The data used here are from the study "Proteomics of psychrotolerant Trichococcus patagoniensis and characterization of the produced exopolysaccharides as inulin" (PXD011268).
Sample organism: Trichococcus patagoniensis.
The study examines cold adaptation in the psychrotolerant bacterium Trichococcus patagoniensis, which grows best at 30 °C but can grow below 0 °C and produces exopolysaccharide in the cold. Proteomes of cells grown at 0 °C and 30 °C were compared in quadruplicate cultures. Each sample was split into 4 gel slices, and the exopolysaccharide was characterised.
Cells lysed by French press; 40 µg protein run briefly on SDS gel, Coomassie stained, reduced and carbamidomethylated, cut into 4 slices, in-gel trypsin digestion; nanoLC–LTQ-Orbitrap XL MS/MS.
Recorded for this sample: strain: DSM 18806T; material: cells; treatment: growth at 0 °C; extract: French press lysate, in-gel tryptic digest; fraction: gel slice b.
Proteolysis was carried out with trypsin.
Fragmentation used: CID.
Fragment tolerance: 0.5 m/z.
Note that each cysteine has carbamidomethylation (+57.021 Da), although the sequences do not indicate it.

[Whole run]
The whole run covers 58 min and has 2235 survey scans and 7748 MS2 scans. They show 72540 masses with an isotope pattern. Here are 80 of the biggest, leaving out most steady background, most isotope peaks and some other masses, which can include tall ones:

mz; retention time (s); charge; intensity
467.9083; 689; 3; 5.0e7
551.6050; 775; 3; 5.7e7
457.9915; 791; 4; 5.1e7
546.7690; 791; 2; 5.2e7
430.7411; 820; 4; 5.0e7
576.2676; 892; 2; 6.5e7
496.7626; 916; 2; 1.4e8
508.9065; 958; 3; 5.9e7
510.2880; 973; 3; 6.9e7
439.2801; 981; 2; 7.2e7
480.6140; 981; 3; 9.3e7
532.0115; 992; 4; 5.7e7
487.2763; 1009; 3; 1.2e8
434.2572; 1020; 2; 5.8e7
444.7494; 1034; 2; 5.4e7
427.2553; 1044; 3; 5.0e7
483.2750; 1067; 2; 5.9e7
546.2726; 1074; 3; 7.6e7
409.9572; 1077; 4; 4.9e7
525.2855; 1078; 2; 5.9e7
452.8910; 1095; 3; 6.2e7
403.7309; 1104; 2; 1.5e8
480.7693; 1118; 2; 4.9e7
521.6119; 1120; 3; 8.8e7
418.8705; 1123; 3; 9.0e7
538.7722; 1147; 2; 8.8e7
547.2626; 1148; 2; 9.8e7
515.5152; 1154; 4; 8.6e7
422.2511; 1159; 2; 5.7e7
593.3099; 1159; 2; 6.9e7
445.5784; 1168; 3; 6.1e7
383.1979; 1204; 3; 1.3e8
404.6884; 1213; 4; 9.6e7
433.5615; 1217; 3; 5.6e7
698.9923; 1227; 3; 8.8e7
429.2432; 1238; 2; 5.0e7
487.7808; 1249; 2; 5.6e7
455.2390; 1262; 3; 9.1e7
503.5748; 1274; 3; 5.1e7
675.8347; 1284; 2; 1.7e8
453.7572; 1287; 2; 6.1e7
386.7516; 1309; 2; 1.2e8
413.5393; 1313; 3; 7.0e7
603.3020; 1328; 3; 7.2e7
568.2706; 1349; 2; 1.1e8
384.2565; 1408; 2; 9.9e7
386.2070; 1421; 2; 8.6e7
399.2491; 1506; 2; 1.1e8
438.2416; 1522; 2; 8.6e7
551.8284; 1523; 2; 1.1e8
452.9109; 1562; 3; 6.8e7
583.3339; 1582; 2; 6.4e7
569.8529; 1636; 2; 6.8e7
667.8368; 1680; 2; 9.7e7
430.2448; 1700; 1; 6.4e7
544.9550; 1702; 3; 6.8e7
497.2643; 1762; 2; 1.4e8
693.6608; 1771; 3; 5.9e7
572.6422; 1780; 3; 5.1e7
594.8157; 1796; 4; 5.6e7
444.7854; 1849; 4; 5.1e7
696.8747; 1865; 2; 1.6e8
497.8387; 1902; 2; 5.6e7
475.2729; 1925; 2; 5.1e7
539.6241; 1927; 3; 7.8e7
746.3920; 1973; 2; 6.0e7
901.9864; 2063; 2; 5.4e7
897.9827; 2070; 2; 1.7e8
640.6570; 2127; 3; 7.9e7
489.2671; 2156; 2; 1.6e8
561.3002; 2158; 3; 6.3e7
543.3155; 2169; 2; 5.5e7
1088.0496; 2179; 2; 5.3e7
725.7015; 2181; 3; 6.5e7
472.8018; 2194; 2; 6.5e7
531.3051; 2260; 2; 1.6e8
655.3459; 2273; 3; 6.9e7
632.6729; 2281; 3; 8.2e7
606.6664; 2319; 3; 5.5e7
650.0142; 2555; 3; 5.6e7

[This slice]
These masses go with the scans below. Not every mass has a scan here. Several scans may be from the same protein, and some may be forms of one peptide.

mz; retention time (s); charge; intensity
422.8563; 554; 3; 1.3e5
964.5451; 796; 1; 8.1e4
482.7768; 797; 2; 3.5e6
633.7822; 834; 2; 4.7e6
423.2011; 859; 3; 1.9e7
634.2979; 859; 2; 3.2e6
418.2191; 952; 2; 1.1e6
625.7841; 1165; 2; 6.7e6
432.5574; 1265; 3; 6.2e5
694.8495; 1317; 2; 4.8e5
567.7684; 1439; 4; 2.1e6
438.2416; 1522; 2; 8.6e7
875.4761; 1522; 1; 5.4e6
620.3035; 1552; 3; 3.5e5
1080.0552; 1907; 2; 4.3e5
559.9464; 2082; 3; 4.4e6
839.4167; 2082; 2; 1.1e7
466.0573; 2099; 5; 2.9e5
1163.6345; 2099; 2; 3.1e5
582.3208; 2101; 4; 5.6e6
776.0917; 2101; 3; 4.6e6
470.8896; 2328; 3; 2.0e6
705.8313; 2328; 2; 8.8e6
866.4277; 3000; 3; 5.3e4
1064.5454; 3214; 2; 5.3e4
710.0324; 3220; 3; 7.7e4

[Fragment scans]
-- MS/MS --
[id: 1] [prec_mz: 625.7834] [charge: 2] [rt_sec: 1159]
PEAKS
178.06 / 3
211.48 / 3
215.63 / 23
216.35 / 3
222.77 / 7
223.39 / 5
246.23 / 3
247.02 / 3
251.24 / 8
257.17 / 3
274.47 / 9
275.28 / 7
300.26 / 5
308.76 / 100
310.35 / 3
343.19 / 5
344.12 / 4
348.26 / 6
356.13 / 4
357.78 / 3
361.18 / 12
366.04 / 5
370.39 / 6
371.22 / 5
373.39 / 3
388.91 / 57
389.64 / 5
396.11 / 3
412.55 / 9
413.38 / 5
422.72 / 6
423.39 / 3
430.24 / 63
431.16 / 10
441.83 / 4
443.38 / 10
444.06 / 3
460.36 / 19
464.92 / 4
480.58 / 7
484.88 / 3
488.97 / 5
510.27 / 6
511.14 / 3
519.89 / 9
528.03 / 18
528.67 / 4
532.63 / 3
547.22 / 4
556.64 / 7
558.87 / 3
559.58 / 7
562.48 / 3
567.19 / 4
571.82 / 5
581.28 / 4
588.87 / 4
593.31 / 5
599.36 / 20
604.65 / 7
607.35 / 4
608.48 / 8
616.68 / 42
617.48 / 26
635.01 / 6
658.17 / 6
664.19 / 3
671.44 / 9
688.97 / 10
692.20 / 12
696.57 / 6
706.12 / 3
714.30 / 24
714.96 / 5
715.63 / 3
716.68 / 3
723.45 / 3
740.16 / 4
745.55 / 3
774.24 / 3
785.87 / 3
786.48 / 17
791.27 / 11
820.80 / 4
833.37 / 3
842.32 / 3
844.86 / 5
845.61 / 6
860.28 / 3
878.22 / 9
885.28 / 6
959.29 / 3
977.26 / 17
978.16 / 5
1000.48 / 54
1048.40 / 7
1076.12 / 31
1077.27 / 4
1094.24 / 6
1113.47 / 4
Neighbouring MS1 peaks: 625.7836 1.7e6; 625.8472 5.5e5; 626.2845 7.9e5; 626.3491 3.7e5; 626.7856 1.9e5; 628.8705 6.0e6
Fragment annotation: 430.24 is y3, 308.76 is y5^2+, 388.91 is b3, 519.89 is b4, 635.01 is b5, 706.12 is b6, 977.26 is b8, 1076.12 is b9, 599.36 is y5-NH3, 714.30 is y6-NH3, 688.97 is b6-NH3, 247.02 is a2, 361.18 is a3, 616.68 is precursor-H2O^2+, 431.16 is y3 13C, 978.16 is b8 13C, 1077.27 is b9 13C
Ranked matches:
1. (pyro)-QYNMDADRVR [99%]

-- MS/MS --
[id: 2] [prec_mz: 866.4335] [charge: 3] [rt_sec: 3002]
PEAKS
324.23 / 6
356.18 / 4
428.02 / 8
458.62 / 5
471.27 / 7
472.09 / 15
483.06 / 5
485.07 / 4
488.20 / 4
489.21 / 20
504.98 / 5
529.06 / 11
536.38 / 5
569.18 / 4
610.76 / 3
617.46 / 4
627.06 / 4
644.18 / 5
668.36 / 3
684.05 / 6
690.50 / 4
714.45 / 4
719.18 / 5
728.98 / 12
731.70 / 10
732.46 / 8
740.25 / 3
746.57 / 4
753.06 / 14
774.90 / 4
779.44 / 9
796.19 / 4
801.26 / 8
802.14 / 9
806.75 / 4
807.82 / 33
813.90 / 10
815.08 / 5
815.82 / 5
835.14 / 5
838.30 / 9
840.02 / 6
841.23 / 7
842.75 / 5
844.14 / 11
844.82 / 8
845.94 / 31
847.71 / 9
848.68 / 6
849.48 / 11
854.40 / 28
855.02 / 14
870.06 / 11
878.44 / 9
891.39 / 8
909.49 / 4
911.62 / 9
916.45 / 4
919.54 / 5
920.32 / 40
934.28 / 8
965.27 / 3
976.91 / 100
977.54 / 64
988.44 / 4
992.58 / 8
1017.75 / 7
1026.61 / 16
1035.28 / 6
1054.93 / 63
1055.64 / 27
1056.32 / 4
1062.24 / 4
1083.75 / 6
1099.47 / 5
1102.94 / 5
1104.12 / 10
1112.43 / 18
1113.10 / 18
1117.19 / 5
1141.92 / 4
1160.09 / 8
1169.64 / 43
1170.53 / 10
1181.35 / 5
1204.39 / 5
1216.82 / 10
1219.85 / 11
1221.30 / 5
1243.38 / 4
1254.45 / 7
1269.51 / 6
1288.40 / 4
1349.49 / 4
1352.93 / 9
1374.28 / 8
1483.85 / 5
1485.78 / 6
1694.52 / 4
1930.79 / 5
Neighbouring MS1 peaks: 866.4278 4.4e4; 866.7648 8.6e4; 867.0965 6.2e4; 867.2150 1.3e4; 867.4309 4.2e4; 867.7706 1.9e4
Fragment annotation: 891.39 is y7, 731.70 is y12^2+, 870.06 is y14^2+, 920.32 is y15^2+, 976.91 is y16^2+, 1026.61 is y17^2+, 1054.93 is y18^2+, 1112.43 is y19^2+, 1169.64 is y20^2+, 1219.85 is y21^2+, 813.90 is y21^3+, 489.21 is b5, 668.36 is b13^2+, 854.40 is b16^2+, 911.62 is y15-H2O^2+, 807.82 is y21-H2O^3+, 356.18 is b4-H2O, 471.27 is b5-H2O, 472.09 is b5-NH3, 529.06 is b6-NH3, 988.44 is b10-H2O, 844.82 is b16-H2O^2+
Ranked matches:
1. TGTNDGVLTFEISEEIIKQEMDK [99%]

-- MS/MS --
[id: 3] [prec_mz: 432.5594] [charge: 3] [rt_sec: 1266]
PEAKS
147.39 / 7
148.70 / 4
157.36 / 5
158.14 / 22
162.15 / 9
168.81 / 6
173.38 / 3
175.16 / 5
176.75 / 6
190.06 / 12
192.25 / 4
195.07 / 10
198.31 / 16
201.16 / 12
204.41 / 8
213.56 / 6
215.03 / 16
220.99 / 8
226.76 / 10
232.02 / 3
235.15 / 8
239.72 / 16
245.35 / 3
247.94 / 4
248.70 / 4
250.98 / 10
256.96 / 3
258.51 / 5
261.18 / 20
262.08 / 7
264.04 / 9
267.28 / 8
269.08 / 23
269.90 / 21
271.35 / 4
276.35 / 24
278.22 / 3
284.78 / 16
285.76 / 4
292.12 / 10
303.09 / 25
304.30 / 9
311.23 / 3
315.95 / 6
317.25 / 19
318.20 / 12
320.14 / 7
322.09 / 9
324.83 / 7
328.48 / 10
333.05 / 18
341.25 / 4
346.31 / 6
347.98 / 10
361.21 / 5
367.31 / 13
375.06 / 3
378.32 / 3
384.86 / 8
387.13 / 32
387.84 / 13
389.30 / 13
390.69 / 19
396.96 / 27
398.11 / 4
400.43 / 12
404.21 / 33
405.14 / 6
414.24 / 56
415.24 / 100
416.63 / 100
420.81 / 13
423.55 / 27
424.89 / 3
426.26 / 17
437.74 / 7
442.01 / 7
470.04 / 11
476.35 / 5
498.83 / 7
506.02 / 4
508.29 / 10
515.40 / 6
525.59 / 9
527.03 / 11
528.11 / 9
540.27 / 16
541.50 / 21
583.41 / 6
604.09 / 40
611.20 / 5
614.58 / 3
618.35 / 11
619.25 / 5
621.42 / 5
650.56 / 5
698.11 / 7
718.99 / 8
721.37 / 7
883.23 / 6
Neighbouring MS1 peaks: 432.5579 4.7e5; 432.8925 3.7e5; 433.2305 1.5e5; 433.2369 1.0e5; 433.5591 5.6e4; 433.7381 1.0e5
Fragment annotation: none made
Ranked matches: unidentified

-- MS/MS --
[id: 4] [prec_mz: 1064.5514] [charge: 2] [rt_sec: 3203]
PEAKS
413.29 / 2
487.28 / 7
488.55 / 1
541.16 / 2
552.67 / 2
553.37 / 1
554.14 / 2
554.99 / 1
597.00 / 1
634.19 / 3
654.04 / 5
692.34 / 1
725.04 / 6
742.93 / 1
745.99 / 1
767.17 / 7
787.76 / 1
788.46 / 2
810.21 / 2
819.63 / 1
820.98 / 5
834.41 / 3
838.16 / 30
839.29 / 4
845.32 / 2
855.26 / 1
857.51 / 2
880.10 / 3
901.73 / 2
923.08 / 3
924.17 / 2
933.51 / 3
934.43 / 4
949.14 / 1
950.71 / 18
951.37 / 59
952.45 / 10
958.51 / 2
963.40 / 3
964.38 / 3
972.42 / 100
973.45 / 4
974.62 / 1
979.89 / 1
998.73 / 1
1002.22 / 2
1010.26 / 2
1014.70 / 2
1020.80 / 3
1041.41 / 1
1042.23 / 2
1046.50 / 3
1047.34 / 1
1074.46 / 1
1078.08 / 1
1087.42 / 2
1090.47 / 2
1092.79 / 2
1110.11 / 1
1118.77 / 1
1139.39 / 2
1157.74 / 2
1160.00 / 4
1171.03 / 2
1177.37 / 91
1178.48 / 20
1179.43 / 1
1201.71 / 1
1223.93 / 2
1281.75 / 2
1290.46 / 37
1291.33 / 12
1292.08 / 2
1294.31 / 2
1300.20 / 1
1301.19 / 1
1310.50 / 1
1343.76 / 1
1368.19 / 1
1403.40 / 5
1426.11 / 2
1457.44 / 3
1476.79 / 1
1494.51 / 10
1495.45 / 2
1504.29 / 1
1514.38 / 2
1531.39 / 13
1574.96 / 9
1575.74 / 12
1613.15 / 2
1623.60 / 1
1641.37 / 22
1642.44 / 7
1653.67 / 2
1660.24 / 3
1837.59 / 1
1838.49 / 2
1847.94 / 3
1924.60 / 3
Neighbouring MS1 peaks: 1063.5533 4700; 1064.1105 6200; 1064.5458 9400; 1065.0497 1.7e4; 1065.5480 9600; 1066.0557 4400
Fragment annotation: 487.28 is y5, 634.19 is y6, 834.41 is y8, 1177.37 is y11, 1290.46 is y12, 1403.40 is y13, 1531.39 is y14, 972.42 is y17^2+, 725.04 is b6, 838.16 is b7, 951.37 is b8, 1294.31 is b11, 1494.51 is b13, 1641.37 is b14, 1924.60 is b17, 1514.38 is y14-NH3, 934.43 is b8-NH3, 810.21 is a7, 839.29 is b7 13C, 952.45 is b8 13C, 1178.48 is y11 13C, 1291.33 is y12 13C, 1495.45 is b13 13C
Ranked matches:
1. ALPWEQILPMDAEFPVSGK [99%]

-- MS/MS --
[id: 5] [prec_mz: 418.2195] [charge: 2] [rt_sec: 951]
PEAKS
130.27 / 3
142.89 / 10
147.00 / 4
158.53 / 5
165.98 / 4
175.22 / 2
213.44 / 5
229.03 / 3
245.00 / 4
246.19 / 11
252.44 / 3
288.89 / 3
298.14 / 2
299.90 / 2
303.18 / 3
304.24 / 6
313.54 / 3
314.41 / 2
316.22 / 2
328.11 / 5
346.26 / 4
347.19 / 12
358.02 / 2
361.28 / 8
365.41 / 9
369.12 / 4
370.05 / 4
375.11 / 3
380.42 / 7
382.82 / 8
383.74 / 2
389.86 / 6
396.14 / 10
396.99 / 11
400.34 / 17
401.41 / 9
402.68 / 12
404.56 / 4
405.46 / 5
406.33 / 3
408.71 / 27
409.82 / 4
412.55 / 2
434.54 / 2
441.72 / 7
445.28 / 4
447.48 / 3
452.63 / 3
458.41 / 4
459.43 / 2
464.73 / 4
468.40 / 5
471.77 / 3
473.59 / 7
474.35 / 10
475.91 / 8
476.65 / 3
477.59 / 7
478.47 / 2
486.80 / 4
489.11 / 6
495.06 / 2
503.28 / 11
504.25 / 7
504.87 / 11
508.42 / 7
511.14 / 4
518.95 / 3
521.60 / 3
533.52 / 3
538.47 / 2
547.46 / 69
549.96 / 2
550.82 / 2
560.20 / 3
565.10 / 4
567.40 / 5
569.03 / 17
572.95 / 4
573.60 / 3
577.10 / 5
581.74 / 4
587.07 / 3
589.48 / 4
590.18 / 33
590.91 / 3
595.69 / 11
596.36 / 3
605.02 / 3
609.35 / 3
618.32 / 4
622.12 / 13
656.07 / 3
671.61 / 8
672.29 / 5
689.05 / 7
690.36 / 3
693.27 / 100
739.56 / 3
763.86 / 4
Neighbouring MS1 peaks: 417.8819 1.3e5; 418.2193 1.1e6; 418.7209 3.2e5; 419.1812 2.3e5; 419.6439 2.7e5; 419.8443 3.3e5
Fragment annotation: 147.00 is y1, 246.19 is y2, 361.28 is y3, 622.12 is y5, 693.27 is y6, 347.19 is y6^2+, 142.89 is b2, 328.11 is b4, 590.18 is b6
Ranked matches:
1. AAANFDVK [99%]

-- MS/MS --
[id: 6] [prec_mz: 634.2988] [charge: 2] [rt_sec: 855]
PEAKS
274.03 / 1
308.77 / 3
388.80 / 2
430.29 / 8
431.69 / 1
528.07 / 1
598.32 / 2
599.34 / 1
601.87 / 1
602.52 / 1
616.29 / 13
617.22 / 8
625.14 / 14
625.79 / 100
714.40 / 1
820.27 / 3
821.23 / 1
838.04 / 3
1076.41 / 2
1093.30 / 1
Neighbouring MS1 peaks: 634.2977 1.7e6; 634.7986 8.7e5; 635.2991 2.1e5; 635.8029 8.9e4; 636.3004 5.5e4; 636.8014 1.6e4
Compared with scan 1, the neutral mass is about 17.03 Da heavier. Recurring here: scan 1's y3 and y5^2+. Moved by the same mass: scan 1's b9 to 1093.30.
Fragment annotation: 430.29 is y3, 616.29 is y5, 308.77 is y5^2+, 838.04 is b7, 1093.30 is b9, 388.80 is b3-NH3, 820.27 is b7-H2O, 625.14 is precursor-H2O^2+
Ranked matches:
1. QYNMDADRVR [99%]

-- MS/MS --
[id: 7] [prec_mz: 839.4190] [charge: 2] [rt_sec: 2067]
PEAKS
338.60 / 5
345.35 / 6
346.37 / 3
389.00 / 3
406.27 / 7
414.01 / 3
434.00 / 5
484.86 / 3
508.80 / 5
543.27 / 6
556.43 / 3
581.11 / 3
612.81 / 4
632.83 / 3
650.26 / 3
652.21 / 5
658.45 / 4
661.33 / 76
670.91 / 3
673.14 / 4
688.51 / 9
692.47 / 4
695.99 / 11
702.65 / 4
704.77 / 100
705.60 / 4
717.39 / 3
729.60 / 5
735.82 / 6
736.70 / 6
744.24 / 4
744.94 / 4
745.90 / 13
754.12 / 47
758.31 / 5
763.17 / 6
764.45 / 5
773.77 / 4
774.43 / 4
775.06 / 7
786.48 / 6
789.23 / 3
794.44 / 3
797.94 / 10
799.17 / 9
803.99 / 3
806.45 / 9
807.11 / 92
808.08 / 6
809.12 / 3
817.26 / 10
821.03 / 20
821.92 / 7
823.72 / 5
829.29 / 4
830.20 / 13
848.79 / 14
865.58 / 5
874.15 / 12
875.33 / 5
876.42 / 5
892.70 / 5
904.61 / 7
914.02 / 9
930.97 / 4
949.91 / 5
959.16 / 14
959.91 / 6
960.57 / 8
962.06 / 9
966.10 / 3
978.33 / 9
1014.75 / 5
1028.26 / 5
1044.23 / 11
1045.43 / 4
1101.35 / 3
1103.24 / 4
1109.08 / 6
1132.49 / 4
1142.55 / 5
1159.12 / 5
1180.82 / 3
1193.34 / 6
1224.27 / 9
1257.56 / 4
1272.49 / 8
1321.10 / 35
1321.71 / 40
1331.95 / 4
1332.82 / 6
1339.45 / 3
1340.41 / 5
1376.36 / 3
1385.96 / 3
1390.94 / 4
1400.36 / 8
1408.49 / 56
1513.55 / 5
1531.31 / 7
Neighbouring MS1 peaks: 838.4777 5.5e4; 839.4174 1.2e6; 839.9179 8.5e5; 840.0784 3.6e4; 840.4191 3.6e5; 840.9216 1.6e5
Fragment annotation: 962.06 is y8, 1224.27 is y10, 1321.71 is y11, 661.33 is y11^2+, 1408.49 is y12, 704.77 is y12^2+, 754.12 is y13^2+, 829.29 is b8, 1044.23 is b10, 1272.49 is b12, 1400.36 is b13, 389.00 is y3-NH3, 1513.55 is b14-H2O, 830.20 is precursor-H2O^2+, 1045.43 is b10 13C
Ranked matches:
1. GLVSPDM(ox)LTNDIQMK [90%]
2. GLVSPDMLTNDIQM(ox)K [5%]

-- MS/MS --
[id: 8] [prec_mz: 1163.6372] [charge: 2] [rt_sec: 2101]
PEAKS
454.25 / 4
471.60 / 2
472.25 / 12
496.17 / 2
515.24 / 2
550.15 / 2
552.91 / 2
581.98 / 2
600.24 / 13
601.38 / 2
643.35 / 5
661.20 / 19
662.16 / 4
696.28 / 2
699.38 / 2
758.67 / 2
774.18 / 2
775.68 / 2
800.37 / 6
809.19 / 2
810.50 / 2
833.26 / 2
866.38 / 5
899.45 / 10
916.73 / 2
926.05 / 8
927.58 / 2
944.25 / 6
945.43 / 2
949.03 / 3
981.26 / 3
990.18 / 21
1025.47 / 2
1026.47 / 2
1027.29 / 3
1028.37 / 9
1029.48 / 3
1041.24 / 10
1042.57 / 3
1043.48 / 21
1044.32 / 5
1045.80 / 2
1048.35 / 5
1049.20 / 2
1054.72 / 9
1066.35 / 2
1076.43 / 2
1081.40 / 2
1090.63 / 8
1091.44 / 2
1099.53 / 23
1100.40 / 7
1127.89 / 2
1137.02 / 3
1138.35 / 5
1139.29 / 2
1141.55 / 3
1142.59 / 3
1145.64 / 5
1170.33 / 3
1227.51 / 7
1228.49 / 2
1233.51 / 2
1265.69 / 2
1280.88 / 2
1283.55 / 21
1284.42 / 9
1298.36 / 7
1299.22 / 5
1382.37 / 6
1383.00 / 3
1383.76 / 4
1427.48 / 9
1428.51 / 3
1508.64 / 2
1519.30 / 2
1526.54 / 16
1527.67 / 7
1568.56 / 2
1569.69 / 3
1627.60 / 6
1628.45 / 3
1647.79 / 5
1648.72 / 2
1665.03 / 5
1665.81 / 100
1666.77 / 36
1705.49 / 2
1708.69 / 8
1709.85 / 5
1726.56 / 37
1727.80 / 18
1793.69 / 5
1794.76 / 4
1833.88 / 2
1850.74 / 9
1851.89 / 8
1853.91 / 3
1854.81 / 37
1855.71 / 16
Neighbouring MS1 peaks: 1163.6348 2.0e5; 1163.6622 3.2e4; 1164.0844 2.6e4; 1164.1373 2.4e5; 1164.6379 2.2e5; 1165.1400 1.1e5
Fragment annotation: 472.25 is y4, 600.24 is y5, 699.38 is y6, 800.37 is y7, 899.45 is y8, 1028.37 is y9, 1099.53 is y10, 1283.55 is y12, 1665.81 is y15, 1850.74 is y17, 926.05 is y17^2+, 990.18 is y18^2+, 1054.72 is y19^2+, 661.20 is b6, 944.25 is b8, 1043.48 is b9, 1227.51 is b11, 1298.36 is b12, 1427.48 is b13, 1526.54 is b14, 1627.60 is b15, 1726.56 is b16, 1854.81 is b17, 1041.24 is b19^2+, 1090.63 is b20^2+, 454.25 is y4-H2O, 1647.79 is y15-H2O, 1833.88 is y17-NH3, 515.24 is b5-H2O, 1025.47 is b9-H2O, 1138.35 is b10-H2O, 1508.64 is b14-H2O, 1708.69 is b16-H2O, 601.38 is y5 13C, 662.16 is b6 13C, 945.43 is b8 13C, 1029.48 is y9 13C, 1044.32 is b9 13C, 1100.40 is y10 13C, 1228.49 is b11 13C, 1284.42 is y12 13C, 1299.22 is b12 13C, 1428.51 is b13 13C, 1527.67 is b14 13C, 1628.45 is b15 13C, 1666.77 is y15 13C, 1851.89 is y17 13C, 1855.71 is b17 13C
Ranked matches:
1. SMEKGQPWVIAAEVTVKPEVK [99%]

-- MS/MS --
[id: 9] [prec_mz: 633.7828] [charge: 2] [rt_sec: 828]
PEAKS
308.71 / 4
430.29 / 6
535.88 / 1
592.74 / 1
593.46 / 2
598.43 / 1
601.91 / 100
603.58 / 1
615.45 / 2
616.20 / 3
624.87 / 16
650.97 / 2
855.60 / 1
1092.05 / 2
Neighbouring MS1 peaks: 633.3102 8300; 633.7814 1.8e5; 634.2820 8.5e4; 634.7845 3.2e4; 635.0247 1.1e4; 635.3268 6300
Against scan 1, this peptide measures about 16.00 Da heavier. The peaks in common include scan 1's y3 and y5^2+. Shifted by that mass: that scan's b5 to 650.97.
Fragment annotation: 430.29 is y3, 616.20 is y5, 308.71 is y5^2+, 650.97 is b5, 624.87 is precursor-H2O^2+
Ranked matches:
1. (pyro)-QYNM(ox)DADRVR [90%]

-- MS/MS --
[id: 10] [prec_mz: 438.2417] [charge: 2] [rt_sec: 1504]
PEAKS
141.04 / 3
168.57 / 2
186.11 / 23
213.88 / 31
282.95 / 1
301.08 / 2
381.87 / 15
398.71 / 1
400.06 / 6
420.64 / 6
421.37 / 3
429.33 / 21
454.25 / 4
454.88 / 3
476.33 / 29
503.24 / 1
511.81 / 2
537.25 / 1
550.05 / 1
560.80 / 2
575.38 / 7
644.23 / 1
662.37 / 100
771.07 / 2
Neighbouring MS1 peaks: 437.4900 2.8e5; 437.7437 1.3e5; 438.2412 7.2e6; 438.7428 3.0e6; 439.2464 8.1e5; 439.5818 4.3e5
Fragment annotation: 476.33 is y4, 575.38 is y5, 662.37 is y6, 213.88 is b2, 301.08 is b3, 400.06 is b4, 537.25 is b6-NH3, 186.11 is a2, 429.33 is precursor-H2O^2+
Ranked matches:
1. NVSVPGFR [90%]

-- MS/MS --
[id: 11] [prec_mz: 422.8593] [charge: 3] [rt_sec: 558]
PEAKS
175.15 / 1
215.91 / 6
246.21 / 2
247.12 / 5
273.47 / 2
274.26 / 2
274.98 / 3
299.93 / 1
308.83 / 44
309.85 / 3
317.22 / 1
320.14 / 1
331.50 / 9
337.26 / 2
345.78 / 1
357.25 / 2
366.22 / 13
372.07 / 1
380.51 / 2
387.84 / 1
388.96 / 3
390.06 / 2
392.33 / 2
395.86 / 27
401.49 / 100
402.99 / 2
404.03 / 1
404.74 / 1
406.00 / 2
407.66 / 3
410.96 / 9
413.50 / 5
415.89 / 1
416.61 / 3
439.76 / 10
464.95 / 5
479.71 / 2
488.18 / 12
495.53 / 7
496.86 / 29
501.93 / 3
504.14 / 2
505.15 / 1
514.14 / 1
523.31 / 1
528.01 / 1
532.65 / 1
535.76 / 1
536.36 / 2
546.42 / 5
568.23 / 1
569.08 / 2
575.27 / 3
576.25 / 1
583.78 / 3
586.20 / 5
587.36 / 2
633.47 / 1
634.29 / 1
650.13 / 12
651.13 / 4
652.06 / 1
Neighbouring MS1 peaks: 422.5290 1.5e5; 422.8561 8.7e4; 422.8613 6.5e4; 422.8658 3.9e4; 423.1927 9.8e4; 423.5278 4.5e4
Fragment annotation: 308.83 is y5^2+, 366.22 is y6^2+, 439.76 is y7^2+, 496.86 is y8^2+, 331.50 is y8^3+, 274.98 is b2, 536.36 is b4, 247.12 is a2
Ranked matches:
1. (pyro)-QYNM(ox)DADRVR [99%]

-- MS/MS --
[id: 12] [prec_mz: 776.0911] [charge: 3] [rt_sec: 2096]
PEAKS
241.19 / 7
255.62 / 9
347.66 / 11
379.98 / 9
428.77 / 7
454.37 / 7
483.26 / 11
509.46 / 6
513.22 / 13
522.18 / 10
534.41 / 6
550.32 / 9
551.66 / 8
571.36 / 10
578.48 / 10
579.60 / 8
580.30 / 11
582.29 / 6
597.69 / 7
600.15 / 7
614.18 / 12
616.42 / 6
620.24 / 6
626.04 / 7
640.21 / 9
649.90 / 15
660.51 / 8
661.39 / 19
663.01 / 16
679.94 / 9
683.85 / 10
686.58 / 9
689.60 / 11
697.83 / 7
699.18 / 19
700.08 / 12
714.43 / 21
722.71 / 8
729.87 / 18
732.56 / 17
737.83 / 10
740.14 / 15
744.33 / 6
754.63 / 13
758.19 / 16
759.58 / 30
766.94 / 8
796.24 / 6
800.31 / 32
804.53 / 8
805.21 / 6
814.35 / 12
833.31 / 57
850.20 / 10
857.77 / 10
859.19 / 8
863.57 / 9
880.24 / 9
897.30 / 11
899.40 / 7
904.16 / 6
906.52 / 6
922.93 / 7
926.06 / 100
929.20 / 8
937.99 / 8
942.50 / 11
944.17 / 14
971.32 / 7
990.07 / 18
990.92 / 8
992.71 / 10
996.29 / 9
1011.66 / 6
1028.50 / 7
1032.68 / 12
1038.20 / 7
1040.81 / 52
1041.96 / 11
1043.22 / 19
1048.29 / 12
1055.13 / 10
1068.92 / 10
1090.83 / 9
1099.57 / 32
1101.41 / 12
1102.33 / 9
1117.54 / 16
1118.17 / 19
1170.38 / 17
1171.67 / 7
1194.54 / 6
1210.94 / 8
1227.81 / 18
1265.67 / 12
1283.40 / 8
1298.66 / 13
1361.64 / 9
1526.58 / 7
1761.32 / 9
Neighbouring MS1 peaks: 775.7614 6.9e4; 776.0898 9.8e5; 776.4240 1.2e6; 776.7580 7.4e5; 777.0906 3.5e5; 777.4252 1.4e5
The same neutral mass as scan 8, at another charge and at about the same time. Shared peaks include that scan's y6, y7, y8, y9, y10, y12, y17^2+ and y18^2+.
Fragment annotation: 600.15 is y5, 699.18 is y6, 800.31 is y7, 899.40 is y8, 1028.50 is y9, 1099.57 is y10, 550.32 is y10^2+, 1170.38 is y11, 1283.40 is y12, 428.77 is y12^3+, 833.31 is y15^2+, 897.30 is y16^2+, 926.06 is y17^2+, 990.07 is y18^2+, 660.51 is y18^3+, 758.19 is b7, 944.17 is b8, 1043.22 is b9, 522.18 is b9^2+, 614.18 is b11^2+, 1298.66 is b12, 649.90 is b12^2+, 714.43 is b13^2+, 1526.58 is b14, 814.35 is b15^2+, 1040.81 is b19^2+, 1090.83 is b20^2+, 582.29 is y5-H2O, 740.14 is b7-H2O, 805.21 is b15-H2O^2+
Ranked matches:
1. SMEKGQPWVIAAEVTVKPEVK [99%]

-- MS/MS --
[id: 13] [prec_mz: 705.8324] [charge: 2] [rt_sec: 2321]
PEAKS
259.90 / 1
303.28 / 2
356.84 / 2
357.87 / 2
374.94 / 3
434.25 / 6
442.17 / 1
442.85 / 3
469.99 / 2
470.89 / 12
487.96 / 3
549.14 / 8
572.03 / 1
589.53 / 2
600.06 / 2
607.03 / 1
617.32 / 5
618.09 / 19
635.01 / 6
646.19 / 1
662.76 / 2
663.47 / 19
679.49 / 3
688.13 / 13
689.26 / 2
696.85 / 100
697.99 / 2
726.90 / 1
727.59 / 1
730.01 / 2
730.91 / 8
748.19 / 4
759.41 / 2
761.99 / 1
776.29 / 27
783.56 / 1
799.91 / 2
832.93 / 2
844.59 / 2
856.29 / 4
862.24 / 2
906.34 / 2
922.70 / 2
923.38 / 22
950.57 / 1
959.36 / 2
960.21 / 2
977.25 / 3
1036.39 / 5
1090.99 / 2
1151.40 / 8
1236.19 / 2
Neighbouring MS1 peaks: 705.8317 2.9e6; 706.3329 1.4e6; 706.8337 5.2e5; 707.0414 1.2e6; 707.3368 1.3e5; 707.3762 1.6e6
Fragment annotation: 434.25 is y3, 549.14 is y4, 663.47 is y5, 776.29 is y6, 923.38 is y7, 1036.39 is y8, 1151.40 is y9, 374.94 is b3, 487.96 is b4, 635.01 is b5, 748.19 is b6, 977.25 is b8, 356.84 is b3-H2O, 357.87 is b3-NH3, 469.99 is b4-H2O, 470.89 is b4-NH3, 617.32 is b5-H2O, 618.09 is b5-NH3, 959.36 is b8-H2O, 696.85 is precursor-H2O^2+
Ranked matches:
1. QMDLFLNDMQR [99%]

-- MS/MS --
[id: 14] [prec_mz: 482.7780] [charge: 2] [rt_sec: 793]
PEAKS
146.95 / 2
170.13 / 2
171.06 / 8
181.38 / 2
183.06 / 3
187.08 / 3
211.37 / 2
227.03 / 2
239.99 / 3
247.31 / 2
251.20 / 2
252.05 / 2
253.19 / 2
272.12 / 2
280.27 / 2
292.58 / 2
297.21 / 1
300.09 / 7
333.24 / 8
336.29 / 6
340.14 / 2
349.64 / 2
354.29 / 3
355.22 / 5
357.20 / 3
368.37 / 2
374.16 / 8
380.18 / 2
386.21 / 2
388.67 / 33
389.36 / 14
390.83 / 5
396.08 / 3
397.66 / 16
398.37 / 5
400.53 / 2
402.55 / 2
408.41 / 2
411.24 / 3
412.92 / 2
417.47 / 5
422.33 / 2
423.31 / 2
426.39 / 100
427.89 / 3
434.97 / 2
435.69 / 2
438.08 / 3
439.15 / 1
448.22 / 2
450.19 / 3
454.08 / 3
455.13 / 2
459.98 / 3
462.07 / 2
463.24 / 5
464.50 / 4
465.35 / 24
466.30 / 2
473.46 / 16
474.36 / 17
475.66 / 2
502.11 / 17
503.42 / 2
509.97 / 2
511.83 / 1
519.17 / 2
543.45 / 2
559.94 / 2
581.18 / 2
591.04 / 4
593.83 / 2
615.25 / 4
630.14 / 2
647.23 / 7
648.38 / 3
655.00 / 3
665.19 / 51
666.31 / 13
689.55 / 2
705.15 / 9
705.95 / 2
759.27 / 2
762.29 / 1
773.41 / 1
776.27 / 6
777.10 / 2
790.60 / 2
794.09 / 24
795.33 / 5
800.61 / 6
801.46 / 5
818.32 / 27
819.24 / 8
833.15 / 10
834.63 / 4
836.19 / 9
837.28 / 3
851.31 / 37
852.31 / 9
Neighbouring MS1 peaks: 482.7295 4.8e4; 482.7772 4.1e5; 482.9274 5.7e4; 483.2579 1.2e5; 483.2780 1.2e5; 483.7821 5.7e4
Fragment annotation: 146.95 is y1, 374.16 is y3, 502.11 is y4, 665.19 is y5, 794.09 is y6, 397.66 is y6^2+, 851.31 is y7, 426.39 is y7^2+, 171.06 is b2, 300.09 is b3, 591.04 is b5, 705.15 is b6, 818.32 is b7, 776.27 is y6-H2O, 388.67 is y6-H2O^2+, 473.46 is precursor-H2O^2+, 666.31 is y5 13C, 777.10 is y6-H2O 13C, 819.24 is b7 13C, 852.31 is y7 13C
Ranked matches:
1. LGEYKNLK [99%]

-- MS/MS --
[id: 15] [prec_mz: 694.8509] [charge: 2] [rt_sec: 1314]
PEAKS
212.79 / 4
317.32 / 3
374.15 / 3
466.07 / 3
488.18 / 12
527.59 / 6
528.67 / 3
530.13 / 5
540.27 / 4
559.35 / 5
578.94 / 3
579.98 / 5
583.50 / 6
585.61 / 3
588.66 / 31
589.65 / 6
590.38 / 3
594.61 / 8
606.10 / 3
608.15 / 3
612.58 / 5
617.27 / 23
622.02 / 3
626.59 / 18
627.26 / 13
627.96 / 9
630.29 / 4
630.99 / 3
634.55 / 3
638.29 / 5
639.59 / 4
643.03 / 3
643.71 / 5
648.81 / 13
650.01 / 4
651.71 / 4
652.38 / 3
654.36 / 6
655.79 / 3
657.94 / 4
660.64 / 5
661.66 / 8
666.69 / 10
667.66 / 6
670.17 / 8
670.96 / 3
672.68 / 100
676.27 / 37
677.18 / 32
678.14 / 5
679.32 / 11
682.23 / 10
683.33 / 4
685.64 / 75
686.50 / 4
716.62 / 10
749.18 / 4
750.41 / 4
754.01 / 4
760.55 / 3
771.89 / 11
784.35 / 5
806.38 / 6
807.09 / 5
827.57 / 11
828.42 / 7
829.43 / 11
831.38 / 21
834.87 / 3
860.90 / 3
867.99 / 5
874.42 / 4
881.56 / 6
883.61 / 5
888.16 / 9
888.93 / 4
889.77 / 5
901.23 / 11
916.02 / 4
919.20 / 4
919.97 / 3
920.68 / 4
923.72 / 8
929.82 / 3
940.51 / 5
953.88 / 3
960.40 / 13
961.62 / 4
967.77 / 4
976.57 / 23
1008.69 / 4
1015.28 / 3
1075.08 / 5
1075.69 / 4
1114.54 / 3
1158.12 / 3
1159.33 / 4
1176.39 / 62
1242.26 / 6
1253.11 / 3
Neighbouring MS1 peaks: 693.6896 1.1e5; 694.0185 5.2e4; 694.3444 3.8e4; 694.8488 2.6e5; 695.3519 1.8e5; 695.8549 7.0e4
Fragment annotation: 374.15 is y3, 488.18 is y4, 617.27 is y5, 831.38 is y7, 960.40 is y8, 1176.39 is y10, 588.66 is y10^2+, 901.23 is b8, 1015.28 is b9, 540.27 is b5-H2O, 530.13 is a5, 685.64 is precursor-H2O^2+
Ranked matches:
1. IVTDEDVENNLK [99%]

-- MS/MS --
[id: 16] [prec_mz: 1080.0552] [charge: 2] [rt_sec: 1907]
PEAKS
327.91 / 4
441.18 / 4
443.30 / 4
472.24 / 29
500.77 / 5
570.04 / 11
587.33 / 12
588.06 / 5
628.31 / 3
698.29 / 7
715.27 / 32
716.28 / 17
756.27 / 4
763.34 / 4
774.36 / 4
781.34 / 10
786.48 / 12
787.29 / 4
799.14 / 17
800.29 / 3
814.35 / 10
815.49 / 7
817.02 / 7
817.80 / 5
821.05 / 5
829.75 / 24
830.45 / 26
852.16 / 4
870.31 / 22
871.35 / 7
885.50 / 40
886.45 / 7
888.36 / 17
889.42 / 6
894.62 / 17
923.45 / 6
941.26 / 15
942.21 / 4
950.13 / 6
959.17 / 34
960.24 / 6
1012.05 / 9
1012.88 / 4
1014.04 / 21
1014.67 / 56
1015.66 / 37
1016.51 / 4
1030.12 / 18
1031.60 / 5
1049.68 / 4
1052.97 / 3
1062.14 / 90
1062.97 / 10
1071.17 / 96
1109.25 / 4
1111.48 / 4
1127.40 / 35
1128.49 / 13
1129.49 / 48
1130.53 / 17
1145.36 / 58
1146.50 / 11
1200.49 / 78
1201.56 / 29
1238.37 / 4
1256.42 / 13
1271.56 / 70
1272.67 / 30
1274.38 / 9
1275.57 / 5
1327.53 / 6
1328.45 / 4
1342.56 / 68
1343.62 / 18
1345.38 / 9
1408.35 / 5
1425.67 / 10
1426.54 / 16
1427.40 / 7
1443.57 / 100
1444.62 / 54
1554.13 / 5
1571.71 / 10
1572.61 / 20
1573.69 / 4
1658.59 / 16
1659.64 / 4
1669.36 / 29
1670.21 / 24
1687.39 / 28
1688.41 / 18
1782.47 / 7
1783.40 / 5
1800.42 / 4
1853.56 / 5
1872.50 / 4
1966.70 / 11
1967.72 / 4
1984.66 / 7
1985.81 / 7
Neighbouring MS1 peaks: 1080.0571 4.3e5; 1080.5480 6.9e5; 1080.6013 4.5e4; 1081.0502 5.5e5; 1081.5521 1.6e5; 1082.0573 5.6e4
Fragment annotation: 472.24 is y4, 587.33 is y5, 715.27 is y6, 814.35 is y7, 885.50 is y8, 1129.49 is y10, 1200.49 is y11, 1271.56 is y12, 1342.56 is y13, 1443.57 is y14, 1571.71 is y15, 786.48 is y15^2+, 829.75 is y16^2+, 894.62 is y17^2+, 588.06 is b5, 888.36 is b8, 1145.36 is b11, 1274.38 is b12, 1345.38 is b13, 1572.61 is b15, 1111.48 is y10-H2O, 1425.67 is y14-H2O, 570.04 is b5-H2O, 799.14 is b7-H2O, 870.31 is b8-H2O, 941.26 is b9-H2O, 1127.40 is b11-H2O, 1256.42 is b12-H2O, 1327.53 is b13-H2O, 1426.54 is b14-H2O, 959.17 is y18^2+ or b9, 1071.17 is precursor-H2O^2+, 886.45 is y8 13C, 889.42 is b8 13C, 1128.49 is b11-H2O 13C, 1130.53 is y10 13C, 1146.50 is b11 13C, 1201.56 is y11 13C, 1272.67 is y12 13C, 1275.57 is b12 13C, 1343.62 is y13 13C, 1427.40 is b14-H2O 13C, 1573.69 is b15 13C
Ranked matches:
1. ELEESKTAAADEAVQDLALR [99%]

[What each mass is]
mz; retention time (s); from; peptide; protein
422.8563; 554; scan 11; (pyro)-QYNM(ox)DADRVR; tig
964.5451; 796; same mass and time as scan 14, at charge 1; LGEYKNLK; tig
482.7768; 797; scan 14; LGEYKNLK; tig
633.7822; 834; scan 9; (pyro)-QYNM(ox)DADRVR; tig
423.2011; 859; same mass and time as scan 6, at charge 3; QYNMDADRVR; tig
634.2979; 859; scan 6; QYNMDADRVR; tig
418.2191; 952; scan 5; AAANFDVK; Putative N6-adenine-specific DNA methylase (A0A2T5IKE1)
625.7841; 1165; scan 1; (pyro)-QYNMDADRVR; tig
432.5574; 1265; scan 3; unlabelled; -
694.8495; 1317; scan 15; IVTDEDVENNLK; tig
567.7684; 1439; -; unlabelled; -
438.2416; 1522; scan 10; NVSVPGFR; tig
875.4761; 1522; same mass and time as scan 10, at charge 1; NVSVPGFR; tig
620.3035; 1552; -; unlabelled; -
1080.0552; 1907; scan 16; ELEESKTAAADEAVQDLALR; tig
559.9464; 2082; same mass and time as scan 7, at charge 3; GLVSPDM(ox)LTNDIQMK (site uncertain); tig
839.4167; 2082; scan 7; GLVSPDM(ox)LTNDIQMK (site uncertain); tig
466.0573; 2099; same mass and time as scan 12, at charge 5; SMEKGQPWVIAAEVTVKPEVK; tig
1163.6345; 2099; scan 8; SMEKGQPWVIAAEVTVKPEVK; tig
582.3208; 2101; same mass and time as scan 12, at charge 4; SMEKGQPWVIAAEVTVKPEVK; tig
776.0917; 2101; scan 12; SMEKGQPWVIAAEVTVKPEVK; tig
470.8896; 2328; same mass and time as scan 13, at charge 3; QMDLFLNDMQR; tig
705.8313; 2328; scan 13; QMDLFLNDMQR; tig
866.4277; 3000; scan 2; TGTNDGVLTFEISEEIIKQEMDK; tig
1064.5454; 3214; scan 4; ALPWEQILPMDAEFPVSGK; Putative N6-adenine-specific DNA methylase (A0A2T5IKE1)
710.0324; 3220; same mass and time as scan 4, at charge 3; ALPWEQILPMDAEFPVSGK; Putative N6-adenine-specific DNA methylase (A0A2T5IKE1)

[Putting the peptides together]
- Scans 1, 2, 6, 7, 8, 9, 10, 11, 12, 13, 14, 15 and 16: 9 peptides of Trigger factor (tig, A0A2T5ILQ5). These scans cover residues 8-30, 38-45, 97-125, 132-143, 274-293, 316-326 and 389-413 of its 426 residues.
- Scans 4 and 5: 2 peptides of Putative N6-adenine-specific DNA methylase (C8U37_10954, A0A2T5IKE1). These scans cover residues 79-97 and 245-252 of its 390 residues.